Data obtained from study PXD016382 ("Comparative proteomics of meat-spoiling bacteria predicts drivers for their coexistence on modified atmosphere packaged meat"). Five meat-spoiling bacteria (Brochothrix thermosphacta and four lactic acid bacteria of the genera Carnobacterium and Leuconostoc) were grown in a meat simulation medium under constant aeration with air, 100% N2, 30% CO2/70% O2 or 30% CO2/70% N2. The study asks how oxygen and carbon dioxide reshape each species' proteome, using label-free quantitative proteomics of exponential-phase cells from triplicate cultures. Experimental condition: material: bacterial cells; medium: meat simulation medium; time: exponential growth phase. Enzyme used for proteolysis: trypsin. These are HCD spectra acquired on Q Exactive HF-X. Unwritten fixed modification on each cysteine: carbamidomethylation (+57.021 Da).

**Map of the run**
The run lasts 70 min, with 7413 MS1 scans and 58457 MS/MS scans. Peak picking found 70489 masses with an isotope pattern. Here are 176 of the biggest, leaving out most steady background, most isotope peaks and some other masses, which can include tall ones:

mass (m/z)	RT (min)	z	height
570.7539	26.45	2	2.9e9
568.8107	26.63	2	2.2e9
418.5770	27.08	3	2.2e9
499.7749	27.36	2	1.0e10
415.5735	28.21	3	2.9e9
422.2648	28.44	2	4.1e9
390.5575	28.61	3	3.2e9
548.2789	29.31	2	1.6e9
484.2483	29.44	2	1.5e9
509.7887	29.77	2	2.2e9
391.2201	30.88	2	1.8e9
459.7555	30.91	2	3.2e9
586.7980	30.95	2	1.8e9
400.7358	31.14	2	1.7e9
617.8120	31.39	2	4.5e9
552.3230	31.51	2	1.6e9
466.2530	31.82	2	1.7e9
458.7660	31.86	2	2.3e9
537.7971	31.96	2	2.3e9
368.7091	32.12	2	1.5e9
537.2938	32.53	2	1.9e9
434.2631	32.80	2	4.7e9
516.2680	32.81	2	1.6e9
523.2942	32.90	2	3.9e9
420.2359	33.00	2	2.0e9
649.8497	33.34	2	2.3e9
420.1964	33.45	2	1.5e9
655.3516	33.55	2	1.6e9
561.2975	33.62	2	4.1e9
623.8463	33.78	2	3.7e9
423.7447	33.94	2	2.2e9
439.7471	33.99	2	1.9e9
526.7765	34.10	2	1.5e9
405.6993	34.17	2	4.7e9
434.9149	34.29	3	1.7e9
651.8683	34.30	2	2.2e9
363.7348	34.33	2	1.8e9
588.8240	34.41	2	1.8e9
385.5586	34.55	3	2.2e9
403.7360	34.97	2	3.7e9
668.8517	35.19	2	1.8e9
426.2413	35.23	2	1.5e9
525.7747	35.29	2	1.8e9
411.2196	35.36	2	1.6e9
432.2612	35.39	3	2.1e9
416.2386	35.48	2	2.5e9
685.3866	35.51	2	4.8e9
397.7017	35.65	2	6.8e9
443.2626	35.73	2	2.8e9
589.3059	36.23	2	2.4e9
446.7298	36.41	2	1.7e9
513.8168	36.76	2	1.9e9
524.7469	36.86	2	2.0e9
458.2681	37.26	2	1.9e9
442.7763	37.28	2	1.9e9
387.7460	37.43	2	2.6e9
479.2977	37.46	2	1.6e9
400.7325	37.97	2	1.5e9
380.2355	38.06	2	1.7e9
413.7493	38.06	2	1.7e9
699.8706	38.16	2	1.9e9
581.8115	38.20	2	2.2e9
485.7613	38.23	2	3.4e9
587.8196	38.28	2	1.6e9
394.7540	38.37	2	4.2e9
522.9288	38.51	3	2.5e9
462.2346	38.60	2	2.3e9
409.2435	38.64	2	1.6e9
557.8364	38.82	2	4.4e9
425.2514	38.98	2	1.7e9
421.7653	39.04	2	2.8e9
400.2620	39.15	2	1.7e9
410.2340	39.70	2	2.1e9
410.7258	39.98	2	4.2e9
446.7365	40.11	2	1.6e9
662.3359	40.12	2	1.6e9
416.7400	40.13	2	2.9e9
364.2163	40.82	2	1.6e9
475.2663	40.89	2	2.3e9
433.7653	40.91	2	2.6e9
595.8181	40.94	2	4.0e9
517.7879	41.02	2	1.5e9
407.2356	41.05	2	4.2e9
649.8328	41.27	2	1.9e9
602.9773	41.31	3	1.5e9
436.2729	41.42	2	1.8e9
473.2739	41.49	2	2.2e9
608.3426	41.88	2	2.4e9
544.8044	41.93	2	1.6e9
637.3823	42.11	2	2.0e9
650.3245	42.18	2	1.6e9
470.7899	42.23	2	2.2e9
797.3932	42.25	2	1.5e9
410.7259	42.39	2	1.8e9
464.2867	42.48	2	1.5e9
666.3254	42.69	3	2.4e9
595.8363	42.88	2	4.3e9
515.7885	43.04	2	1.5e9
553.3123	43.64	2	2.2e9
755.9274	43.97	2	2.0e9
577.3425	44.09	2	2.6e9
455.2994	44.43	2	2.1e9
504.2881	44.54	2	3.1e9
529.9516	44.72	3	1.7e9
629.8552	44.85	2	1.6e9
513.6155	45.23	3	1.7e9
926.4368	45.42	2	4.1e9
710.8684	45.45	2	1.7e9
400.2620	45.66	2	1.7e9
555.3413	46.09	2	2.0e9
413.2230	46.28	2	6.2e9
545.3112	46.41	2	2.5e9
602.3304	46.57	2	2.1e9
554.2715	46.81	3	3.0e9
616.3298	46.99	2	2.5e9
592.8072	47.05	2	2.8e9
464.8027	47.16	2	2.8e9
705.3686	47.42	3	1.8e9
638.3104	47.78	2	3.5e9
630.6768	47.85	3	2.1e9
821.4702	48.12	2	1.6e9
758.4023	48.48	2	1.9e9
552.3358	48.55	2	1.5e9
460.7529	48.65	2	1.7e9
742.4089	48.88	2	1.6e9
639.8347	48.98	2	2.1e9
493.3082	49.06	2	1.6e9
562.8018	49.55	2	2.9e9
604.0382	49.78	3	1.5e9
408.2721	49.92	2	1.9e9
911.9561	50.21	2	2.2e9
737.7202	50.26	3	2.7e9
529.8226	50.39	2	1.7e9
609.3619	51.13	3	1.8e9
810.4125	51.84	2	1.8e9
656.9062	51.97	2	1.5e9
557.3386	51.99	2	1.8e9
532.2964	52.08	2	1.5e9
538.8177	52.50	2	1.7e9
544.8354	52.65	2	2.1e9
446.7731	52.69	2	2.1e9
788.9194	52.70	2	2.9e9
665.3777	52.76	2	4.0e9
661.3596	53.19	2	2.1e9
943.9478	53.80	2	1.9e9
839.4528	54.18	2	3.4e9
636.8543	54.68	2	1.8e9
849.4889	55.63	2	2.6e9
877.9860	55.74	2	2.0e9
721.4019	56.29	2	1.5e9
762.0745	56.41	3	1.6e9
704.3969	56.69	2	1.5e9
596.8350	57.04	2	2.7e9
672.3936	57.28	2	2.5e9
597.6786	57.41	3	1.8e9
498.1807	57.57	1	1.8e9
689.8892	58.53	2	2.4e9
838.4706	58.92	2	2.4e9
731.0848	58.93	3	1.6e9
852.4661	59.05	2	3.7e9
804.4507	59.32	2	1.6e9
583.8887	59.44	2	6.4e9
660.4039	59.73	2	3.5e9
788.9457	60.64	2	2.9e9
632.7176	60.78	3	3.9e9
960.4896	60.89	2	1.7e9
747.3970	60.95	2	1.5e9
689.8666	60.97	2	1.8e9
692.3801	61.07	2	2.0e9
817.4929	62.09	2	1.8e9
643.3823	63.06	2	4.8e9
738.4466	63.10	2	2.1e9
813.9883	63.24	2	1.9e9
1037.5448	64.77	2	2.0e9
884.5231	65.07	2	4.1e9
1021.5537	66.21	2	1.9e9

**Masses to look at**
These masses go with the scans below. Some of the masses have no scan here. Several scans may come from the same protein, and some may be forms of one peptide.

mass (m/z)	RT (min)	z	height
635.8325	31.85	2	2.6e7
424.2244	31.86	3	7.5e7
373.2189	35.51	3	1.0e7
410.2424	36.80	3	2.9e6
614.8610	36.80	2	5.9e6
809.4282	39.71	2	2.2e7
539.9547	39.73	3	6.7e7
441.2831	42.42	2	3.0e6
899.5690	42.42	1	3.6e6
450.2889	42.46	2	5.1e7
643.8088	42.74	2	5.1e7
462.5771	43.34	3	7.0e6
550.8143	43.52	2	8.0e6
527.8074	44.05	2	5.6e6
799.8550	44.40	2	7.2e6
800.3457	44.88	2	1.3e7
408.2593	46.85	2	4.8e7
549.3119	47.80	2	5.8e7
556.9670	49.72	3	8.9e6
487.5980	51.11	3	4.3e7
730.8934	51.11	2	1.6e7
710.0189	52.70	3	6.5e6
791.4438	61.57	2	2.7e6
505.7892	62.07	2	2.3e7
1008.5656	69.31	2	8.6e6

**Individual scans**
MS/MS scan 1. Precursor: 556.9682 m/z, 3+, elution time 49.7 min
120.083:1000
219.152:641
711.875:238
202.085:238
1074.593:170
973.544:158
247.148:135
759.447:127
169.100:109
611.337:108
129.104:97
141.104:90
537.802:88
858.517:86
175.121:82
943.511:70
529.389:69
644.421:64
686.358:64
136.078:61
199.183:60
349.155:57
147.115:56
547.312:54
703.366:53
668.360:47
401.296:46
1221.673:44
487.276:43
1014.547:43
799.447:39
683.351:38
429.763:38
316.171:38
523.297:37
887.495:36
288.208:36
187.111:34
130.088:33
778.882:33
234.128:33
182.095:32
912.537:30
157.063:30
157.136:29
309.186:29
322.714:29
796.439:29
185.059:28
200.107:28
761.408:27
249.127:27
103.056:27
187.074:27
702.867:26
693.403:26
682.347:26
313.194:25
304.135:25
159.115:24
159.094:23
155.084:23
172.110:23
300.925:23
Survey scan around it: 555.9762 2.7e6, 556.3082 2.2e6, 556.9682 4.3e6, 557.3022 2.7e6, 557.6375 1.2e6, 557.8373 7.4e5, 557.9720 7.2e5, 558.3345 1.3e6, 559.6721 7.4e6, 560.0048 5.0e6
Top hit: FVSNFTDVDDKLIR 99%
Source protein: Cysteine--tRNA ligase (cysS, A0A1D2LV38)
Assignments: 120.083 [F immonium], 159.115 [internal VS-CO], 169.100 [internal VS-H2O], 175.121 [y1], 187.111 [internal VS], 202.085 [internal SN], 219.152 [a2], 247.148 [b2], 249.127 [internal FT], 288.208 [y2], 316.171 [b3-H2O], 322.714 [y5++], 349.155 [internal SNF], 401.296 [y3], 429.763 [y7++], 487.276 [y8++], 529.389 [y4], 537.802 [y9++], 611.337 [y10++], 644.421 [y5], 668.360 [y11++], 682.347 [b12-H2O++], 702.867 [y12-H2O++], 703.366 [y12-NH3++], 711.875 [y12++], 759.447 [y6], 761.408 [y13++], 858.517 [y7], 973.544 [y8], 1074.593 [y9], 1221.673 [y10]

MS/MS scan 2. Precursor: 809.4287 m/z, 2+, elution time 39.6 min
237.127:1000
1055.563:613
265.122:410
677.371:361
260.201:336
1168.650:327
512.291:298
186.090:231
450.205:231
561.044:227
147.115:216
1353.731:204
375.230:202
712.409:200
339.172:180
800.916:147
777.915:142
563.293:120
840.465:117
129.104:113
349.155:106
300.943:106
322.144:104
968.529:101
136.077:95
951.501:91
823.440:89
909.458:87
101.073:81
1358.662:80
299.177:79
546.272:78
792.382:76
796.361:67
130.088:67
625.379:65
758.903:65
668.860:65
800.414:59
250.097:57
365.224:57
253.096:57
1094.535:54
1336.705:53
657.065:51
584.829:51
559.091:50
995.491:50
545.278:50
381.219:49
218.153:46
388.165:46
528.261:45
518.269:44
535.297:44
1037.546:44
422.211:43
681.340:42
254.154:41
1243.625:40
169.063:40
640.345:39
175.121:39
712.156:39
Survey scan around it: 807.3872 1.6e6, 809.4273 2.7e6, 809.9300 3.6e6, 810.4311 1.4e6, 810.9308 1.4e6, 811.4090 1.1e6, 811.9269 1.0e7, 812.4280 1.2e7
Top hit: TYGQLSQQSLHDLK 99%
Source protein: Cysteine--tRNA ligase (cysS, A0A1D2LV38)
Assignments: 101.073 [Q immonium], 129.104 [y1-H2O], 130.088 [y1-NH3], 136.077 [Y immonium], 147.115 [y1], 186.090 [internal GQ], 237.127 [a2], 253.096 [internal HD], 260.201 [y2], 265.122 [b2], 299.177 [internal GQL], 322.144 [b3], 349.155 [internal YGQ], 375.230 [y3], 422.211 [a4], 450.205 [b4], 512.291 [y4], 535.297 [a5], 545.278 [b5-H2O], 563.293 [b5], 584.829 [y10++], 625.379 [y5], 640.345 [y11-NH3++], 668.860 [y12-NH3++], 677.371 [y12++], 712.409 [y6], 758.903 [y13++], 800.916 [p-NH3++], 823.440 [y7-NH3], 840.465 [y7], 951.501 [y8-NH3], 968.529 [y8], 1037.546 [y9-H2O], 1055.563 [y9], 1168.650 [y10], 1243.625 [b11], 1336.705 [y12-NH3], 1353.731 [y12], 1358.662 [b12]

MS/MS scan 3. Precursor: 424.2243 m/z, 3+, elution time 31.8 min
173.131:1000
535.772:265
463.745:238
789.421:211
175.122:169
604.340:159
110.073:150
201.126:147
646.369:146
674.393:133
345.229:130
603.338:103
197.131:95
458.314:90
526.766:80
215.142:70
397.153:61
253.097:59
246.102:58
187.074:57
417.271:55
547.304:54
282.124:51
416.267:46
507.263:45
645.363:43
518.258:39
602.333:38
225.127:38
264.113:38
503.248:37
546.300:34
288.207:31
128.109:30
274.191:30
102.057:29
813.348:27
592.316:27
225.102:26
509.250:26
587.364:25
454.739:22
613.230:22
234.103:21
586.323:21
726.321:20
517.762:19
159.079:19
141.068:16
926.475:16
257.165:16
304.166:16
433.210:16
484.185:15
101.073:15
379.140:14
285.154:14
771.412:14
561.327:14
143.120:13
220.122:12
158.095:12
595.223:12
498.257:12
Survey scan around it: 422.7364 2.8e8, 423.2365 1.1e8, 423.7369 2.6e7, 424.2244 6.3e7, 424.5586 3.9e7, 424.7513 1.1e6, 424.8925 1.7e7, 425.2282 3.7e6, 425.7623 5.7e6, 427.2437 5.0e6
Top hit: SLGSHDSEIAVR 99%
Source protein: Uncharacterized protein (CNY62_12390, A0A1D2LUR8)
Assignments: 102.057 [E immonium], 110.073 [H immonium], 158.095 [y1-NH3], 173.131 [a2], 175.122 [y1], 201.126 [b2], 225.102 [internal SH], 253.097 [internal HD], 257.165 [y2-NH3], 264.113 [internal GSH-H2O], 274.191 [y2], 282.124 [internal GSH], 345.229 [y3], 397.153 [internal GSHD], 454.739 [y8-H2O++], 458.314 [y4], 463.745 [y8++], 498.257 [y9-H2O++], 507.263 [y9++], 526.766 [y10-H2O++], 535.772 [y10++], 587.364 [y5], 592.316 [y11++], 674.393 [y6], 771.412 [y7-H2O], 789.421 [y7], 813.348 [b8], 926.475 [y8]

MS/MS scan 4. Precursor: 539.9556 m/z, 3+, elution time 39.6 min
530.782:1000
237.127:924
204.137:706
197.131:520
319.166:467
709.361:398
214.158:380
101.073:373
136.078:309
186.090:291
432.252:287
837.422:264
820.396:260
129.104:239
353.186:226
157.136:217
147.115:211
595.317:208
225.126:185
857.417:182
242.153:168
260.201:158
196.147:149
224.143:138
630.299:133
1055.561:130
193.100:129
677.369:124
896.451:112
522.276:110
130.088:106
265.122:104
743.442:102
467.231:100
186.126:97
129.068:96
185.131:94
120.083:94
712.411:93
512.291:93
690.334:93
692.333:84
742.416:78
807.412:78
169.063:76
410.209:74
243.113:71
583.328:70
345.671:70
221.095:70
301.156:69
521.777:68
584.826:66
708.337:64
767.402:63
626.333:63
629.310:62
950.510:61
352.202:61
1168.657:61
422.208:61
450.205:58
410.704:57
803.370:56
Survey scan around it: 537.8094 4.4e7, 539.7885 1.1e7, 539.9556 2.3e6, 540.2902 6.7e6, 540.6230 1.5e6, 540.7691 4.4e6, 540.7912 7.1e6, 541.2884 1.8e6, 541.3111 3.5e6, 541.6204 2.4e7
The same neutral mass as scan 2, in a different charge state and at about the same time. The peaks in common include scan 2's y1, y2, y4, y6, y9, y10, y10++ and y12++.
Top hit: TYGQLSQQSLHDLK 99%
Source protein: Cysteine--tRNA ligase (cysS, A0A1D2LV38)
Assignments: 101.073 [Q immonium], 129.104 [y1-H2O], 130.088 [y1-NH3], 136.078 [Y immonium], 147.115 [y1], 237.127 [a2], 260.201 [y2], 265.122 [b2], 422.208 [a4], 450.205 [b4], 512.291 [y4], 584.826 [y10++], 677.369 [y12++], 712.411 [y6], 950.510 [y8-H2O], 1055.561 [y9], 1168.657 [y10]
Probable co-eluting peptide: QLQNYLDGK, charge 2, m/z 539.79; its peaks: 204.137 [y2], 242.153 [b2], 319.166 [y3], 432.252 [y4], 595.317 [y5], 709.361 [y6], 837.422 [y7]

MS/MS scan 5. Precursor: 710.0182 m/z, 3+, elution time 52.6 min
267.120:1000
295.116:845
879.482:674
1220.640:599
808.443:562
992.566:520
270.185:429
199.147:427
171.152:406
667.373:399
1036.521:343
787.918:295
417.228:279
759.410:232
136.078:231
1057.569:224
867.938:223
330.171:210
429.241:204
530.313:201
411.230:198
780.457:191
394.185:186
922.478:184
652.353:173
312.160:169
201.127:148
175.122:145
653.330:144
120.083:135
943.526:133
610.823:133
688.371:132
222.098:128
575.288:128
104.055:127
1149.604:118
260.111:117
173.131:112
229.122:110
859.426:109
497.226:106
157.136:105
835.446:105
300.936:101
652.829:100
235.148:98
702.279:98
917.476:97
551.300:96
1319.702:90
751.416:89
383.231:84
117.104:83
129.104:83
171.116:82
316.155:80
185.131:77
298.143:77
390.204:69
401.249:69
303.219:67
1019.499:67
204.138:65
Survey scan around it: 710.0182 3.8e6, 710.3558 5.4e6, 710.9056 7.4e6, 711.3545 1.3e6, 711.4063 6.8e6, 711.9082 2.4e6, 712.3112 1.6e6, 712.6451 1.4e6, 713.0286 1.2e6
Top hit: MYVCGPTVYNYIHIGNAR 99%
Source protein: Cysteine--tRNA ligase (cysS, A0A1D2LV38)
Assignments: 104.055 [M immonium], 136.078 [Y immonium], 171.116 [internal IG], 173.131 [internal TV-CO], 175.122 [y1], 201.127 [internal TV], 260.111 [internal VC], 267.120 [a2], 295.116 [b2], 394.185 [b3], 417.228 [y4], 530.313 [y5], 610.823 [y10++], 667.373 [y6], 759.410 [y13++], 780.457 [y7], 787.918 [y14++], 859.426 [y15-NH3++], 867.938 [y15++], 917.476 [y16++], 943.526 [y8], 1057.569 [y9], 1220.640 [y10], 1319.702 [y11]
Probable co-eluting peptide: VVALNSFLNANEK, charge 2, m/z 709.90; its peaks: 199.147 [b2], 270.185 [b3], 390.204 [y3], 575.288 [y5], 688.371 [y6], 835.446 [y7], 922.478 [y8], 1036.521 [y9], 1149.604 [y10]

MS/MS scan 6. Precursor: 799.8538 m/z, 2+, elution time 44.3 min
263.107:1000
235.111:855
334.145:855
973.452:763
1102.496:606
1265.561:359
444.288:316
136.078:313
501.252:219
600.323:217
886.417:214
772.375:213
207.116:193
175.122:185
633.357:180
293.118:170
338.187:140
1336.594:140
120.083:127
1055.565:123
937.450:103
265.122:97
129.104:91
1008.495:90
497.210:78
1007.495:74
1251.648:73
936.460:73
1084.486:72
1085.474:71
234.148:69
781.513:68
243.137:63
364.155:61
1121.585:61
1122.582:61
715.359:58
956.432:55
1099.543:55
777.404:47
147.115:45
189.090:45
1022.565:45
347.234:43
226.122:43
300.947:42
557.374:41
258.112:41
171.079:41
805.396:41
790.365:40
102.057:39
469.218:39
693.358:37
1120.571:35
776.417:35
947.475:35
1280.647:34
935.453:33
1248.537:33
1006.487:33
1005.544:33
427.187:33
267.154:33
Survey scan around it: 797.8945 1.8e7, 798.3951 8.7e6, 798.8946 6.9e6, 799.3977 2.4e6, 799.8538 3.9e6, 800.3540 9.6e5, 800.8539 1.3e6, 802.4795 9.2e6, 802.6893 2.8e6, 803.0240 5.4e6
Top hit: DFAYESNGDVYYR 99%
Source protein: Cysteine--tRNA ligase (cysS, A0A1D2LV38)
Assignments: 102.057 [E immonium], 120.083 [F immonium], 136.078 [Y immonium], 175.122 [y1], 235.111 [a2], 263.107 [b2], 265.122 [internal YE-CO], 293.118 [internal YE], 334.145 [b3], 338.187 [y2], 364.155 [internal AYE], 469.218 [a4], 497.210 [b4], 501.252 [y3], 600.323 [y4], 772.375 [y6], 886.417 [y7], 956.432 [y8-NH3], 973.452 [y8], 1084.486 [y9-H2O], 1085.474 [y9-NH3], 1102.496 [y9], 1248.537 [y10-NH3], 1265.561 [y10], 1336.594 [y11]

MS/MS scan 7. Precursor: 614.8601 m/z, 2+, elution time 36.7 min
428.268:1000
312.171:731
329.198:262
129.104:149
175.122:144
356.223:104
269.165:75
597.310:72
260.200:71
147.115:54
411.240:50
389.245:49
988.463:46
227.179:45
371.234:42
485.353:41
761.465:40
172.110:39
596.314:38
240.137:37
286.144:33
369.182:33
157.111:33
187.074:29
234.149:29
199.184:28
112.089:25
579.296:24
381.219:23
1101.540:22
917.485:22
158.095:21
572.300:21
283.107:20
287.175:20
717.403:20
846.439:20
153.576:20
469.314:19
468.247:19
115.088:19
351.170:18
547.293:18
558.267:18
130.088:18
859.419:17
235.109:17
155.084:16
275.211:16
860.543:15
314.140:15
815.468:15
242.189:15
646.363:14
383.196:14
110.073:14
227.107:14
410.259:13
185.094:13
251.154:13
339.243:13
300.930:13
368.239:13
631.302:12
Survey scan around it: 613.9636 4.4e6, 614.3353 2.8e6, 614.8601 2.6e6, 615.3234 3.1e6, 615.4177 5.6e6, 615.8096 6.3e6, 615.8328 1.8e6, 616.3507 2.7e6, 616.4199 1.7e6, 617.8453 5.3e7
Top hit: [Gln->pyro-Glu]-QKEVFEPIKK 90%
Source protein: Cysteine--tRNA ligase (cysS, A0A1D2LV38)
Assignments: 129.104 [y1-H2O], 130.088 [y1-NH3], 147.115 [y1], 240.137 [b2], 275.211 [y2], 351.170 [b3-H2O], 369.182 [b3], 468.247 [b4], 485.353 [y4], 597.310 [b5-H2O], 761.465 [y6], 860.543 [y7]
Probable co-eluting peptide: SPEAEAVAEATR, charge 2, m/z 615.81; its peaks: 175.122 [y1], 185.094 [b2], 314.140 [b3], 547.293 [y5], 646.363 [y6], 717.403 [y7], 846.439 [y8], 917.485 [y9]

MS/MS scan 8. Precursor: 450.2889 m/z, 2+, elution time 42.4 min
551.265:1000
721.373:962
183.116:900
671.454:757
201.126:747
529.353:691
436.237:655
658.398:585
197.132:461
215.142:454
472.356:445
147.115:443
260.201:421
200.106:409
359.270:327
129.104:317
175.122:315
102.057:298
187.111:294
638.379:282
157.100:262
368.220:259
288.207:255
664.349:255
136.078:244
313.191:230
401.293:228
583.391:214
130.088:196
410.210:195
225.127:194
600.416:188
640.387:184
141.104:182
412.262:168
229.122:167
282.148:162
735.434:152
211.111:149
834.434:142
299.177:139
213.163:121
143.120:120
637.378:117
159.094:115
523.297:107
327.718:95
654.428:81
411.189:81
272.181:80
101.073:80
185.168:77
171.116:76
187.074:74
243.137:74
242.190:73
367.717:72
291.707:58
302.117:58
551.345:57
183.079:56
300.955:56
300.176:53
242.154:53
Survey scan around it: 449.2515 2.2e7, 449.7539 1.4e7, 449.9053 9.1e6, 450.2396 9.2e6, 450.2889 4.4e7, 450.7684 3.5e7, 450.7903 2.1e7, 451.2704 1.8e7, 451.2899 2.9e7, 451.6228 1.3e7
Top hit: EVAQIVLK 99%
Source protein: Uncharacterized protein (CNY62_12390, A0A1D2LUR8)
Assignments: 101.073 [Q immonium], 102.057 [a1], 129.104 [y1-H2O], 130.088 [y1-NH3], 147.115 [y1], 201.126 [a2], 211.111 [b2-H2O], 229.122 [b2], 242.190 [y2-H2O], 260.201 [y2], 282.148 [b3-H2O], 299.177 [internal VAQ], 313.191 [internal AQI], 327.718 [y6-NH3++], 359.270 [y3], 410.210 [b4-H2O], 411.189 [b4-NH3], 412.262 [internal VAQI], 472.356 [y4], 523.297 [b5-H2O], 583.391 [y5-NH3], 600.416 [y5], 654.428 [y6-NH3], 671.454 [y6]

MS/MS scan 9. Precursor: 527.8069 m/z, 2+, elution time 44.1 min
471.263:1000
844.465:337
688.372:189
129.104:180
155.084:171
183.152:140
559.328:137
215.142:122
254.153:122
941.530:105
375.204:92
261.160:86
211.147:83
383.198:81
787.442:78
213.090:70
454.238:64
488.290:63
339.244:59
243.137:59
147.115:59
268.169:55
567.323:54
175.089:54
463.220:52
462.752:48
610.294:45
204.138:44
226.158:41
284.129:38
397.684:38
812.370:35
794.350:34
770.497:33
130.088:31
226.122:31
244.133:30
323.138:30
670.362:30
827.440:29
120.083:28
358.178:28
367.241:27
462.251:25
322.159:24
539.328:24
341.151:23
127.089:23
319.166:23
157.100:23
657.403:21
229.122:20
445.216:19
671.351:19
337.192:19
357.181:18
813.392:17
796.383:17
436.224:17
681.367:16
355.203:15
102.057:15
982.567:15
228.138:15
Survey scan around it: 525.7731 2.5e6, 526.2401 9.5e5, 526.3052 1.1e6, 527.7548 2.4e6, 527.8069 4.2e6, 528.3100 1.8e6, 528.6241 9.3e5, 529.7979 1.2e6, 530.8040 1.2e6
Top hit: EPRLALNNK 90%
Source protein: Arsenical pump membrane protein (arsF, A0A1D2KQ43)
Assignments: 102.057 [a1], 129.104 [y1-H2O], 130.088 [y1-NH3], 147.115 [y1], 244.133 [y2-NH3], 261.160 [y2], 358.178 [y3-NH3], 375.204 [y3], 471.263 [y4-NH3], 488.290 [y4], 559.328 [y5]

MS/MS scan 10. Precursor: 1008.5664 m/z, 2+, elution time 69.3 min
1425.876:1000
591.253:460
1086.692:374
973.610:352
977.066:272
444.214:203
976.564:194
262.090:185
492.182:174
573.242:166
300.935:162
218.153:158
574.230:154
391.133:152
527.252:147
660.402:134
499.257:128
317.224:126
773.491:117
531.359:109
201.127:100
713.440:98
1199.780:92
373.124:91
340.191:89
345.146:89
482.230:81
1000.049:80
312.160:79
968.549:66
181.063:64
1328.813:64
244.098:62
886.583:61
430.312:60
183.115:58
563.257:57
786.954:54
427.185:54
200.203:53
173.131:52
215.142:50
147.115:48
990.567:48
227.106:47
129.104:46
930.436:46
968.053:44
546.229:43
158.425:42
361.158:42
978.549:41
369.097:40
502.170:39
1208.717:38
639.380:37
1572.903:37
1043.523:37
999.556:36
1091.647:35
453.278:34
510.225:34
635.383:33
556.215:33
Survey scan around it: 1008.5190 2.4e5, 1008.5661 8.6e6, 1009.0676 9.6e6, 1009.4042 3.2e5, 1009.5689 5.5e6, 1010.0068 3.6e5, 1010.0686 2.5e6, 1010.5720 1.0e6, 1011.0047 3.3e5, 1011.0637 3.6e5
Top hit: VTENM[Oxidation]PEIISLIETLVAK 99%
Source protein: Cysteine--tRNA ligase (cysS, A0A1D2LV38)
Assignments: 129.104 [y1-H2O], 147.115 [y1], 173.131 [a2], 183.115 [b2-H2O], 201.127 [b2], 215.142 [internal TL], 218.153 [y2], 227.106 [internal PE], 244.098 [internal EN], 262.090 [internal NM[Oxidation]], 312.160 [b3-H2O], 317.224 [y3], 340.191 [internal PEI], 345.146 [internal TEN], 373.124 [internal ENM[Oxidation]-H2O], 391.133 [internal ENM[Oxidation]], 427.185 [b4-NH3], 430.312 [y4], 444.214 [b4], 453.278 [internal PEII], 492.182 [internal TENM[Oxidation]], 527.252 [b5-CH4SO], 531.359 [y5], 563.257 [a5], 573.242 [b5-H2O], 574.230 [b5-NH3], 591.253 [b5], 660.402 [y6], 713.440 [y13++], 773.491 [y7], 786.954 [y14++], 886.583 [y8], 930.436 [b8], 973.610 [y9], 976.564 [p-CH4SO++], 977.066 [p-CH4SO++ 13C], 999.556 [p-H2O++], 1000.049 [p-NH3++], 1043.523 [b9], 1086.692 [y10], 1199.780 [y11], 1328.813 [y12], 1425.876 [y13], 1572.903 [y14]

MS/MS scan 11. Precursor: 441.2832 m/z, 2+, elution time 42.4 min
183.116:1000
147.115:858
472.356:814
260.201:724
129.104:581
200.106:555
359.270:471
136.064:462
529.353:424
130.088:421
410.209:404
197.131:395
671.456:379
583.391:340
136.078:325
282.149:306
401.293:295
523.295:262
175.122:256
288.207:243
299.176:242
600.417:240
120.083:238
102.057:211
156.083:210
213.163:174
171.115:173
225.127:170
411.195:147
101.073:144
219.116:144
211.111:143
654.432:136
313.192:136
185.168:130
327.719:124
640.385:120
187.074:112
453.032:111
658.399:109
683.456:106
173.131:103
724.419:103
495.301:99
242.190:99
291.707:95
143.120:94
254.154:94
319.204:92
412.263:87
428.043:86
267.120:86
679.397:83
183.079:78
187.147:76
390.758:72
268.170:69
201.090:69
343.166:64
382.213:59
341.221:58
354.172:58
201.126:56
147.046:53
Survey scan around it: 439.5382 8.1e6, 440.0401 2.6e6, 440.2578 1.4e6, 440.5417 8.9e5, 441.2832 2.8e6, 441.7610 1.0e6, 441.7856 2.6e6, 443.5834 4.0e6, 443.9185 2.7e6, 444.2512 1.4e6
Relative to scan 8, the neutral mass is about 18.01 Da lighter. Shared peaks include that scan's y1, y2, y3, y4, y5 and y6. Moved by the same mass: that scan's b2 to 211.111.
Top hit: [Glu->pyro-Glu]-EVAQIVLK 75%
Source protein: Uncharacterized protein (CNY62_12390, A0A1D2LUR8), if the peptide is right
Assignments: 101.073 [Q immonium], 102.057 [E immonium], 129.104 [y1-H2O], 130.088 [y1-NH3], 143.120 [internal VA-CO], 147.115 [y1], 171.115 [internal VA], 183.116 [a2], 185.168 [internal IV-CO], 200.106 [internal AQ], 211.111 [b2], 213.163 [internal IV], 242.190 [y2-H2O], 254.154 [a3], 260.201 [y2], 282.149 [b3], 299.176 [internal VAQ], 313.192 [internal AQI], 327.719 [y6-NH3++], 341.221 [internal QIV], 359.270 [y3], 382.213 [a4], 410.209 [b4], 412.263 [internal VAQI], 472.356 [y4], 495.301 [a5], 523.295 [b5], 583.391 [y5-NH3], 600.417 [y5], 654.432 [y6-NH3], 671.456 [y6]

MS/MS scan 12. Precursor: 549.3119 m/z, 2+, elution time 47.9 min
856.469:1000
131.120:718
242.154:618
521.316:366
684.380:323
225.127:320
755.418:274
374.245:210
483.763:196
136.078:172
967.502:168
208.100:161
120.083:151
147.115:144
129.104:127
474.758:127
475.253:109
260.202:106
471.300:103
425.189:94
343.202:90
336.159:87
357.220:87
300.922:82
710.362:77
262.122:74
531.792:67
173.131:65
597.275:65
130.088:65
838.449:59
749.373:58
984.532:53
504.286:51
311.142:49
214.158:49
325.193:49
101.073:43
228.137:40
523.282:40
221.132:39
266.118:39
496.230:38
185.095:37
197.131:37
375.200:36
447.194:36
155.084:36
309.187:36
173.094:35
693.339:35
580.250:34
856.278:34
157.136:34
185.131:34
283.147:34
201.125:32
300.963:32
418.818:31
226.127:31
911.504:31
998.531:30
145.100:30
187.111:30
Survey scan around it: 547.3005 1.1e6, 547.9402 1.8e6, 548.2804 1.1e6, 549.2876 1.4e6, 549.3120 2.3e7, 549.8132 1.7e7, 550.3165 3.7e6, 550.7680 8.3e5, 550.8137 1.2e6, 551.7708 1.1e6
Top hit: LQTAYFNLK 99%
Source protein: Cysteine--tRNA ligase (cysS, A0A1D2LV38)
Assignments: 101.073 [Q immonium], 120.083 [F immonium], 129.104 [y1-H2O], 130.088 [y1-NH3], 136.078 [Y immonium], 145.100 [internal TA-CO], 147.115 [y1], 155.084 [internal TA-H2O], 173.094 [internal TA], 214.158 [a2], 225.127 [b2-NH3], 228.137 [internal NL], 242.154 [b2], 260.202 [y2], 262.122 [internal FN], 283.147 [internal YF-CO], 311.142 [internal YF], 325.193 [b3-H2O], 336.159 [internal TAY], 343.202 [b3], 357.220 [y3-NH3], 374.245 [y3], 425.189 [internal YFN], 483.763 [y8-H2O++], 496.230 [internal AYFN], 504.286 [y4-NH3], 521.316 [y4], 684.380 [y5], 755.418 [y6], 856.469 [y7], 967.502 [y8-NH3], 984.532 [y8]

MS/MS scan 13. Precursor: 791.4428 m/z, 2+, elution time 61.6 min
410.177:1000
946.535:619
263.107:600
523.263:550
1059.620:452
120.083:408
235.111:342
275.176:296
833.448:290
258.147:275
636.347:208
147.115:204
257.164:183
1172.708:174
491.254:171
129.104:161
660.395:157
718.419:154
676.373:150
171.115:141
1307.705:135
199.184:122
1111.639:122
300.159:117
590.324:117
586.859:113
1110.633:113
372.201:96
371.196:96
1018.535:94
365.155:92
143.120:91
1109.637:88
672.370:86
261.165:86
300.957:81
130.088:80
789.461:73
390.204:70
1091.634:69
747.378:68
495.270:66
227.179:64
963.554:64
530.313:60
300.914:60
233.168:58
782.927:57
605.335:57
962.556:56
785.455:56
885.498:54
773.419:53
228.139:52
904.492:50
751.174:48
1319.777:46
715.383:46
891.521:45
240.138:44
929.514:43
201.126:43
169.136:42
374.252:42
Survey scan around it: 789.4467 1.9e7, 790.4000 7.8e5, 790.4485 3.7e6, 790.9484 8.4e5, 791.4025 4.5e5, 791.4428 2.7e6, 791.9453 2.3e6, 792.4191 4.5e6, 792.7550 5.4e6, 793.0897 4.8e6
Top hit: DFFLILDKVTDQK 99%
Source protein: Uncharacterized protein (CNY62_12390, A0A1D2LUR8)
Assignments: 120.083 [F immonium], 129.104 [y1-H2O], 130.088 [y1-NH3], 147.115 [y1], 199.184 [internal LI-CO], 201.126 [internal VT], 227.179 [internal LI], 233.168 [internal FL-CO], 235.111 [a2], 257.164 [y2-H2O], 258.147 [y2-NH3], 261.165 [internal FL], 263.107 [b2], 275.176 [y2], 374.252 [internal FLI], 390.204 [y3], 410.177 [b3], 491.254 [y4], 495.270 [a4], 523.263 [b4], 530.313 [y9++], 586.859 [y10++], 590.324 [y5], 636.347 [b5], 660.395 [y11++], 718.419 [y6], 782.927 [p-NH3++], 833.448 [y7], 929.514 [y8-NH3], 946.535 [y8], 1059.620 [y9], 1091.634 [b9], 1172.708 [y10], 1307.705 [b11], 1319.777 [y11]

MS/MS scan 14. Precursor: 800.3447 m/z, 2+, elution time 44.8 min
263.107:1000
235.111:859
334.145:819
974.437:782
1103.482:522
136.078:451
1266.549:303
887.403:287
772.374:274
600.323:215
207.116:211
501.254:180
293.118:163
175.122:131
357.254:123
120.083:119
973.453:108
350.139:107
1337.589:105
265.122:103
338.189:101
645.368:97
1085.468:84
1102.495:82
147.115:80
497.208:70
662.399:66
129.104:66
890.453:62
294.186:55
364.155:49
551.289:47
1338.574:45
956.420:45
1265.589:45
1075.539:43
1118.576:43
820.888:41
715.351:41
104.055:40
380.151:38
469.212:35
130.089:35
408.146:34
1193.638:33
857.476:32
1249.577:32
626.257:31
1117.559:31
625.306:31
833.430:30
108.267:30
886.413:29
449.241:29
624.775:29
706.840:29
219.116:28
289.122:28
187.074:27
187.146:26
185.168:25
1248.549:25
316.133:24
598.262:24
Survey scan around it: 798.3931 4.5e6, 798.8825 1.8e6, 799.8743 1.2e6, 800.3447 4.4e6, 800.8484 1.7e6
Compared with scan 6, the neutral mass is about 0.98 Da heavier. Recurring here: scan 6's b2, b3, b4, y1, y2, y3, y4 and y6. Shifted by that mass: scan 6's y7 to 887.403, y8 to 974.437, y9 to 1103.482, y10 to 1266.549, y11 to 1337.589.
Top hit: DFAYESN[Deamidated]GDVYYR 99%
Source protein: Cysteine--tRNA ligase (cysS, A0A1D2LV38)
Assignments: 120.083 [F immonium], 136.078 [Y immonium], 175.122 [y1], 219.116 [internal FA], 235.111 [a2], 263.107 [b2], 265.122 [internal YE-CO], 293.118 [internal YE], 316.133 [b3-H2O], 334.145 [b3], 338.189 [y2], 364.155 [internal AYE], 380.151 [internal YES], 469.212 [a4], 497.208 [b4], 501.254 [y3], 598.262 [a5], 600.323 [y4], 624.775 [y10-H2O++], 626.257 [b5], 715.351 [y5], 772.374 [y6], 887.403 [y7], 956.420 [y8-H2O], 974.437 [y8], 1085.468 [y9-H2O], 1103.482 [y9], 1266.549 [y10], 1337.589 [y11]

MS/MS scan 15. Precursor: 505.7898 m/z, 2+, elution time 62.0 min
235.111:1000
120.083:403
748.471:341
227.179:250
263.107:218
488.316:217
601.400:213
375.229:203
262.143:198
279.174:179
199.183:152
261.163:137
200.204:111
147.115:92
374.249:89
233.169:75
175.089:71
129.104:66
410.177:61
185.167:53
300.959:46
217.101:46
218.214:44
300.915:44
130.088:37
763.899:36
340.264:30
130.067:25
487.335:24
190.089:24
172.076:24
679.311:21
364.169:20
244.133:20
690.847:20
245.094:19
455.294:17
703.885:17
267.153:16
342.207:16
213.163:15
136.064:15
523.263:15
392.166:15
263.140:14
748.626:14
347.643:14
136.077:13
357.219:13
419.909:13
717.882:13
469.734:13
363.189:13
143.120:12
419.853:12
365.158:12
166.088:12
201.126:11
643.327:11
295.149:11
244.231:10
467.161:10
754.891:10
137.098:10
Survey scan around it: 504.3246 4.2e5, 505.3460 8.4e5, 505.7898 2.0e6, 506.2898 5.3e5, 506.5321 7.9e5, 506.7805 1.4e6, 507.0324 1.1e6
Relative to scan 13, this peptide measures about 571.31 Da lighter. Recurring here: that scan's b2, b3, b4 and y1. Moved by the same mass: scan 13's y7 to 262.143 (y2 here), y8 to 375.229 (y3 here), y9 to 488.316 (y4 here), y10 to 601.400 (y5 here), y11 to 748.471 (y6 here).
Top hit: DFFLILDK 99%
Source protein: Uncharacterized protein (CNY62_12390, A0A1D2LUR8)
Assignments: 120.083 [F immonium], 129.104 [y1-H2O], 130.088 [y1-NH3], 147.115 [y1], 199.183 [internal LI-CO], 227.179 [internal LI], 233.169 [internal FL-CO], 235.111 [a2], 244.133 [y2-H2O], 245.094 [b2-H2O], 261.163 [internal FL], 262.143 [y2], 263.107 [b2], 267.153 [internal FF-CO], 295.149 [internal FF], 340.264 [internal LIL], 342.207 [internal ILD], 357.219 [y3-H2O], 374.249 [internal FLI], 375.229 [y3], 392.166 [b3-H2O], 410.177 [b3], 455.294 [internal LILD], 487.335 [internal FLIL], 488.316 [y4], 523.263 [b4], 601.400 [y5], 748.471 [y6]

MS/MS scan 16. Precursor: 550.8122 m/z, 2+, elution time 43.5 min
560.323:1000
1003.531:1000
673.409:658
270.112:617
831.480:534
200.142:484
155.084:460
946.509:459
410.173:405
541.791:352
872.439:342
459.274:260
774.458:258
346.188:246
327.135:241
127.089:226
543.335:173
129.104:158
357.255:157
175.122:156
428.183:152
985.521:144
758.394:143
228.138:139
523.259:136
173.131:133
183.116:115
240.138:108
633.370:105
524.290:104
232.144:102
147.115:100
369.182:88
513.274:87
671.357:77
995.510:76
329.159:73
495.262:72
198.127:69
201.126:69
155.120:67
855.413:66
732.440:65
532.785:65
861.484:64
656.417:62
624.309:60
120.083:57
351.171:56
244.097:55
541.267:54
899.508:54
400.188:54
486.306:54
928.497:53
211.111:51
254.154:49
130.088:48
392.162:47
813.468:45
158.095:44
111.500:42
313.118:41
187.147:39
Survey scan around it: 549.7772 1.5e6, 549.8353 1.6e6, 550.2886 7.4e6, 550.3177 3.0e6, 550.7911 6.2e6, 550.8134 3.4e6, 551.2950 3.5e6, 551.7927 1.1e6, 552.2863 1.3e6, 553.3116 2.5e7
Compared with scan 7, the neutral mass is about 128.10 Da lighter. The peaks in common include that scan's b2, b3 and y1. Shifted by that mass: scan 7's y4 to 357.255 (y3 here), y6 to 633.370 (y5 here), y7 to 732.440 (y6 here).
Top hit: [Gln->pyro-Glu]-QKEVFEPIK 90%
Source protein: Cysteine--tRNA ligase (cysS, A0A1D2LV38)
Assignments: 120.083 [F immonium], 129.104 [y1-H2O], 130.088 [y1-NH3], 147.115 [y1], 240.138 [b2], 351.171 [b3-H2O], 357.255 [y3], 369.182 [b3], 633.370 [y5], 732.440 [y6], 861.484 [y7]
Probable co-eluting peptide: NLNSFSYVR, charge 2, m/z 550.29; its peaks: 175.122 [y1], 228.138 [b2], 524.290 [y4], 671.357 [y5], 758.394 [y6], 872.439 [y7], 985.521 [y8]

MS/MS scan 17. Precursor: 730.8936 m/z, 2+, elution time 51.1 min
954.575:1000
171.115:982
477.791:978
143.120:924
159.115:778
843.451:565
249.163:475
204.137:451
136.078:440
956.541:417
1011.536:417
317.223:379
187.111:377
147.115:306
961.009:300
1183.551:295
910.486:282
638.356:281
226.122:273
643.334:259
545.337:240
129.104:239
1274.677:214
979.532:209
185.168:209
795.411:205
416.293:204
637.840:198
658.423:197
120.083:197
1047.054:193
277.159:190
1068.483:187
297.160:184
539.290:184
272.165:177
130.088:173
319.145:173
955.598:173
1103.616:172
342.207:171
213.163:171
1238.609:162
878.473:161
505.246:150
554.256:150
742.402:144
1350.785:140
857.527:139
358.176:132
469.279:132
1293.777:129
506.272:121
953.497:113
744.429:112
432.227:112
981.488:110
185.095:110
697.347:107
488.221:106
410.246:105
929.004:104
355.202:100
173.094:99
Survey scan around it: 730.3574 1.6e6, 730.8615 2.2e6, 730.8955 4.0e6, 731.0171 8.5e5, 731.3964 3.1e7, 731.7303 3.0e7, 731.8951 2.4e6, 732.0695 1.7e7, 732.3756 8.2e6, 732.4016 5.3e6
Top hit: SVGNFITVHDMLK 99%
Source protein: Cysteine--tRNA ligase (cysS, A0A1D2LV38)
Assignments: 120.083 [F immonium], 129.104 [y1-H2O], 130.088 [y1-NH3], 147.115 [y1], 159.115 [a2], 187.111 [b2], 226.122 [b3-H2O], 319.145 [internal GNF], 358.176 [b4], 432.227 [internal GNFI], 488.221 [b5-NH3], 505.246 [b5], 506.272 [y4], 637.840 [y11++], 643.334 [y5], 742.402 [y6], 843.451 [y7], 956.541 [y8], 1103.616 [y9], 1274.677 [y11]

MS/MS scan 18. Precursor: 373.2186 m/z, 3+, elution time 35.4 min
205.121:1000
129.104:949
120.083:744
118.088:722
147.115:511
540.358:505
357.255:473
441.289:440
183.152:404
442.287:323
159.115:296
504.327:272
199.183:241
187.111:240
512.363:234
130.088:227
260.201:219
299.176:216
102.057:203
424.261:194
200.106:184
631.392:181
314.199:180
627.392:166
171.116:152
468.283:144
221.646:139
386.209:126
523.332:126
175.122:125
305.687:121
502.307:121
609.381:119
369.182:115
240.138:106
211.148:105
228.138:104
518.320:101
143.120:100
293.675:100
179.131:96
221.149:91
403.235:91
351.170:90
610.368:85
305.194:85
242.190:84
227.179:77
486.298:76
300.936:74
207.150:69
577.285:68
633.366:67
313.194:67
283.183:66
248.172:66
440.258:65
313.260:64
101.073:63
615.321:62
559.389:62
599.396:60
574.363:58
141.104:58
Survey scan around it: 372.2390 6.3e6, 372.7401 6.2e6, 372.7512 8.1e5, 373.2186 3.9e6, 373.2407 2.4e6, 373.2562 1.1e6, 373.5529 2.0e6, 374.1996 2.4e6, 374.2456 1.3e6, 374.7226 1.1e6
Compared with scan 16, this peptide measures about 17.02 Da heavier. Shared peaks include that scan's y1, y3 and y5. Shifted by that mass: scan 16's b3 to 386.209.
Top hit: QKEVFEPIK 99%
Source protein: Cysteine--tRNA ligase (cysS, A0A1D2LV38)
Assignments: 101.073 [a1], 102.057 [E immonium], 120.083 [F immonium], 129.104 [y1-H2O], 130.088 [y1-NH3], 147.115 [y1], 179.131 [y3++], 240.138 [b2-NH3], 242.190 [y2-H2O], 260.201 [y2], 357.255 [y3], 369.182 [b3-NH3], 386.209 [b3], 468.283 [y4-H2O], 486.298 [y4], 615.321 [b5-NH3], 633.366 [y5]

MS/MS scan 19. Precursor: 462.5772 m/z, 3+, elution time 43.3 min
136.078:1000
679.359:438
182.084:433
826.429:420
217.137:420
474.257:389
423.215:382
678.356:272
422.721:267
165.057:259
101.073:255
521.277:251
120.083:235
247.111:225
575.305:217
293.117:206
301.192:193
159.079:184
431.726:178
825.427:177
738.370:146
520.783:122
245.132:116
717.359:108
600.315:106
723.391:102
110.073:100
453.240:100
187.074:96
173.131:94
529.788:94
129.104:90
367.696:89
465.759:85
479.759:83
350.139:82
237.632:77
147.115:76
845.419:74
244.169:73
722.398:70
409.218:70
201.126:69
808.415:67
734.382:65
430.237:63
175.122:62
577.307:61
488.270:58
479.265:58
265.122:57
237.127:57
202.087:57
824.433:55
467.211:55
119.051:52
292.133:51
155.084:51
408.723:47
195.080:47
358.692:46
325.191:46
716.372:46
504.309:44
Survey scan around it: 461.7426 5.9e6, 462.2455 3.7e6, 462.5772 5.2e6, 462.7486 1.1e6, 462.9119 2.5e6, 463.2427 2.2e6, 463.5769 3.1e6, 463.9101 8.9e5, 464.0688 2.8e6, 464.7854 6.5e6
Top hit: QAFHLHQLTQY 80%
Source protein: Uncharacterized protein (CNY62_12390, A0A1D2LUR8), if the peptide is right
Assignments: 101.073 [a1], 110.073 [H immonium], 120.083 [F immonium], 136.078 [Y immonium], 182.084 [y1], 292.133 [y2-H2O], 293.117 [y2-NH3], 358.692 [b6-H2O++], 367.696 [b6++], 422.721 [b7-H2O++], 423.215 [b7-NH3++], 431.726 [b7++], 467.211 [b4-NH3], 479.265 [b8-H2O++], 479.759 [b8-NH3++], 488.270 [b8++], 529.788 [b9-H2O++], 716.372 [b6-H2O], 717.359 [b6-NH3], 734.382 [b6], 845.419 [b7-NH3]

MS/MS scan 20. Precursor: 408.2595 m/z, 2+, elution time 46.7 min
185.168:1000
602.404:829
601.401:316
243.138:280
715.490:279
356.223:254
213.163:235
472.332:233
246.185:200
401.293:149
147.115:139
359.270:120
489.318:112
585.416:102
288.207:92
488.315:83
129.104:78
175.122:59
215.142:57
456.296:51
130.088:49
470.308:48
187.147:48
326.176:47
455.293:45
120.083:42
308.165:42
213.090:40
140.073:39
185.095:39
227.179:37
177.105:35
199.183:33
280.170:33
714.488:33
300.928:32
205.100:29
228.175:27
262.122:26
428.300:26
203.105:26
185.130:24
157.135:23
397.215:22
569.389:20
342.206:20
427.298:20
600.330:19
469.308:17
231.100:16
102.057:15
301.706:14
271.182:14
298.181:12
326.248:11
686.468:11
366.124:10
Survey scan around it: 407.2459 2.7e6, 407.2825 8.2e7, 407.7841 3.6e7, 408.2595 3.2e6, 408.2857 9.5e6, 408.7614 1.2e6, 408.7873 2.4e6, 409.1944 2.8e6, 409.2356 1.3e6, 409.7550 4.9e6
Top hit: ETLALLR 99%
Source protein: Uncharacterized protein (CNY62_12390, A0A1D2LUR8)
Assignments: 102.057 [a1], 175.122 [y1], 203.105 [a2], 213.090 [b2-H2O], 231.100 [b2], 271.182 [y2-NH3], 288.207 [y2], 326.176 [b3-H2O], 397.215 [b4-H2O], 401.293 [y3], 472.332 [y4], 585.416 [y5], 686.468 [y6]
Probable co-eluting peptide: VIIEIVK, charge 2, m/z 407.28; its peaks: 147.115 [y1], 213.163 [b2], 246.185 [y2], 326.248 [b3], 359.270 [y3], 455.293 [b4], 488.315 [y4], 601.401 [y5], 714.488 [y6]

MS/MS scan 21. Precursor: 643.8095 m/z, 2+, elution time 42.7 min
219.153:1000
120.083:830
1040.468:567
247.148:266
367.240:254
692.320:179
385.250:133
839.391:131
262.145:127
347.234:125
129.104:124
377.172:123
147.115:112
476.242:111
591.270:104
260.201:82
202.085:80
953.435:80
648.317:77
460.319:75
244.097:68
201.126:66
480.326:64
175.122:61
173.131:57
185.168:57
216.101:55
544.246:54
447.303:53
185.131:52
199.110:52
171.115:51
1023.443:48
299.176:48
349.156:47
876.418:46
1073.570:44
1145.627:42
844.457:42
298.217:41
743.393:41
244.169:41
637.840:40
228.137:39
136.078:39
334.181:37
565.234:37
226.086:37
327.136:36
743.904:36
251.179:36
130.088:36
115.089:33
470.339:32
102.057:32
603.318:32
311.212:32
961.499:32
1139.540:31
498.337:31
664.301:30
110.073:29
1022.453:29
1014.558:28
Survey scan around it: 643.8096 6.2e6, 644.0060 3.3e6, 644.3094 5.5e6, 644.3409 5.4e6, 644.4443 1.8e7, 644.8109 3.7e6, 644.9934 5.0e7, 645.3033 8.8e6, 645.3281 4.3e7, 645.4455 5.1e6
Against scan 1, this peptide measures about 382.28 Da lighter. Shared peaks include scan 1's b2. Moved by the same mass: that scan's y4 to 147.115 (y1 here), y5 to 262.145 (y2 here), y6 to 377.172 (y3 here), y7 to 476.242 (y4 here), y8 to 591.270 (y5 here).
Top hit: FVSNFTDVDDK 99%
Source protein: Cysteine--tRNA ligase (cysS, A0A1D2LV38)
Assignments: 120.083 [F immonium], 129.104 [y1-H2O], 130.088 [y1-NH3], 147.115 [y1], 202.085 [internal SN], 219.153 [a2], 247.148 [b2], 262.145 [y2], 334.181 [b3], 349.156 [internal SNF], 377.172 [y3], 476.242 [y4], 591.270 [y5], 692.320 [y6], 839.391 [y7], 953.435 [y8], 1022.453 [y9-H2O], 1023.443 [y9-NH3], 1040.468 [y9], 1139.540 [y10]

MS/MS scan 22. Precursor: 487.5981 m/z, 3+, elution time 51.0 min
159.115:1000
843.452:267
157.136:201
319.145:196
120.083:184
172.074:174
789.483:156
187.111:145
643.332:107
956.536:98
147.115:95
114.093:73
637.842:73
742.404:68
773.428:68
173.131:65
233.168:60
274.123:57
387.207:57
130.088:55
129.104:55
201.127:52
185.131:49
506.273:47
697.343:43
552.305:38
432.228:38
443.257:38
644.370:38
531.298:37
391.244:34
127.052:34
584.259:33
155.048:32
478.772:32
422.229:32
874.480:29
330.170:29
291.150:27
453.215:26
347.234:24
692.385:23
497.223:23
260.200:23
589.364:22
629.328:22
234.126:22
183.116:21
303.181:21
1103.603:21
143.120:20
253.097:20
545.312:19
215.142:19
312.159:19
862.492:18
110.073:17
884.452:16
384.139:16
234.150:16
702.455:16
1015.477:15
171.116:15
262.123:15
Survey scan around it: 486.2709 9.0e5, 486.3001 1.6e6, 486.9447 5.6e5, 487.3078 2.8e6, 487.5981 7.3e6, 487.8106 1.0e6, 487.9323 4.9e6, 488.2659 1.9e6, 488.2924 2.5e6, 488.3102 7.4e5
The same neutral mass as scan 17, at another charge and at about the same time. Shared peaks include that scan's y1, y4, y5, y6, y7, y8, y9 and y11++.
Top hit: SVGNFITVHDMLK 99%
Source protein: Cysteine--tRNA ligase (cysS, A0A1D2LV38)
Assignments: 110.073 [H immonium], 120.083 [F immonium], 129.104 [y1-H2O], 130.088 [y1-NH3], 147.115 [y1], 159.115 [a2], 172.074 [internal GN], 173.131 [internal TV-CO], 183.116 [internal TV-H2O], 187.111 [b2], 201.127 [internal TV], 215.142 [internal IT], 234.126 [internal NF-CO], 253.097 [internal HD], 260.200 [y2], 262.123 [internal NF], 319.145 [internal GNF], 384.139 [internal HDM], 391.244 [y3], 422.229 [y7++], 432.228 [internal GNFI], 453.215 [internal TVHD], 478.772 [y8++], 497.223 [internal HDML], 506.273 [y4], 552.305 [y9++], 629.328 [y11-NH3++], 637.842 [y11++], 643.332 [y5], 742.404 [y6], 843.452 [y7], 956.536 [y8], 1103.603 [y9]

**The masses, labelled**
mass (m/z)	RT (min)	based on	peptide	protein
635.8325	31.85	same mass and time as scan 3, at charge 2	SLGSHDSEIAVR	Uncharacterized protein (A0A1D2LUR8)
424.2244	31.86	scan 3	SLGSHDSEIAVR	Uncharacterized protein (A0A1D2LUR8)
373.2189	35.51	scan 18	QKEVFEPIK	cysS
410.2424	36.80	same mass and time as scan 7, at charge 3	[Gln->pyro-Glu]-QKEVFEPIKK	cysS
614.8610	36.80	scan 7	[Gln->pyro-Glu]-QKEVFEPIKK	cysS
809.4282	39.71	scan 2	TYGQLSQQSLHDLK	cysS
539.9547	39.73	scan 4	TYGQLSQQSLHDLK	cysS
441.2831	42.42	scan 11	[Glu->pyro-Glu]-EVAQIVLK (uncertain)	Uncharacterized protein (A0A1D2LUR8), if the peptide is right
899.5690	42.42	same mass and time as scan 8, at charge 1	EVAQIVLK	Uncharacterized protein (A0A1D2LUR8)
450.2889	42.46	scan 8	EVAQIVLK	Uncharacterized protein (A0A1D2LUR8)
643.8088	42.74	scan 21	FVSNFTDVDDK	cysS
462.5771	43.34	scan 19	QAFHLHQLTQY (uncertain)	Uncharacterized protein (A0A1D2LUR8), if the peptide is right
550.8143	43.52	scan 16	[Gln->pyro-Glu]-QKEVFEPIK	cysS
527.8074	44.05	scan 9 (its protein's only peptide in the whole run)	EPRLALNNK	arsF (rests on one peptide)
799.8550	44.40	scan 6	DFAYESNGDVYYR	cysS
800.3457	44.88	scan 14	DFAYESN[Deamidated]GDVYYR	cysS
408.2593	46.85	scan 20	ETLALLR	Uncharacterized protein (A0A1D2LUR8)
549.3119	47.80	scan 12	LQTAYFNLK	cysS
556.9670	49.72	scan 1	FVSNFTDVDDKLIR	cysS
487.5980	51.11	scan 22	SVGNFITVHDMLK	cysS
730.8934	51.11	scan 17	SVGNFITVHDMLK	cysS
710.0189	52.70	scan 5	MYVCGPTVYNYIHIGNAR	cysS
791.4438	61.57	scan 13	DFFLILDKVTDQK	Uncharacterized protein (A0A1D2LUR8)
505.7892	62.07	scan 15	DFFLILDK	Uncharacterized protein (A0A1D2LUR8)
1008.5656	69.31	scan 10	VTENM[Oxidation]PEIISLIETLVAK	cysS

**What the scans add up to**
- Scans 1, 2, 4, 5, 6, 7, 10, 12, 14, 16, 17, 18, 21 and 22: 10 peptides of Cysteine--tRNA ligase (cysS, A0A1D2LV38). These scans cover residues 12-21, 26-43, 64-77, 115-145, 151-164, 270-282 and 319-327 of its 472 residues.
- Scans 3, 8, 13, 15 and 20: 5 peptides of Uncharacterized protein (CNY62_12390, A0A1D2LUR8). These scans cover residues 57-64, 82-93, 137-149 and 268-274 of its 275 residues. Scans 11 and 19 may belong here too.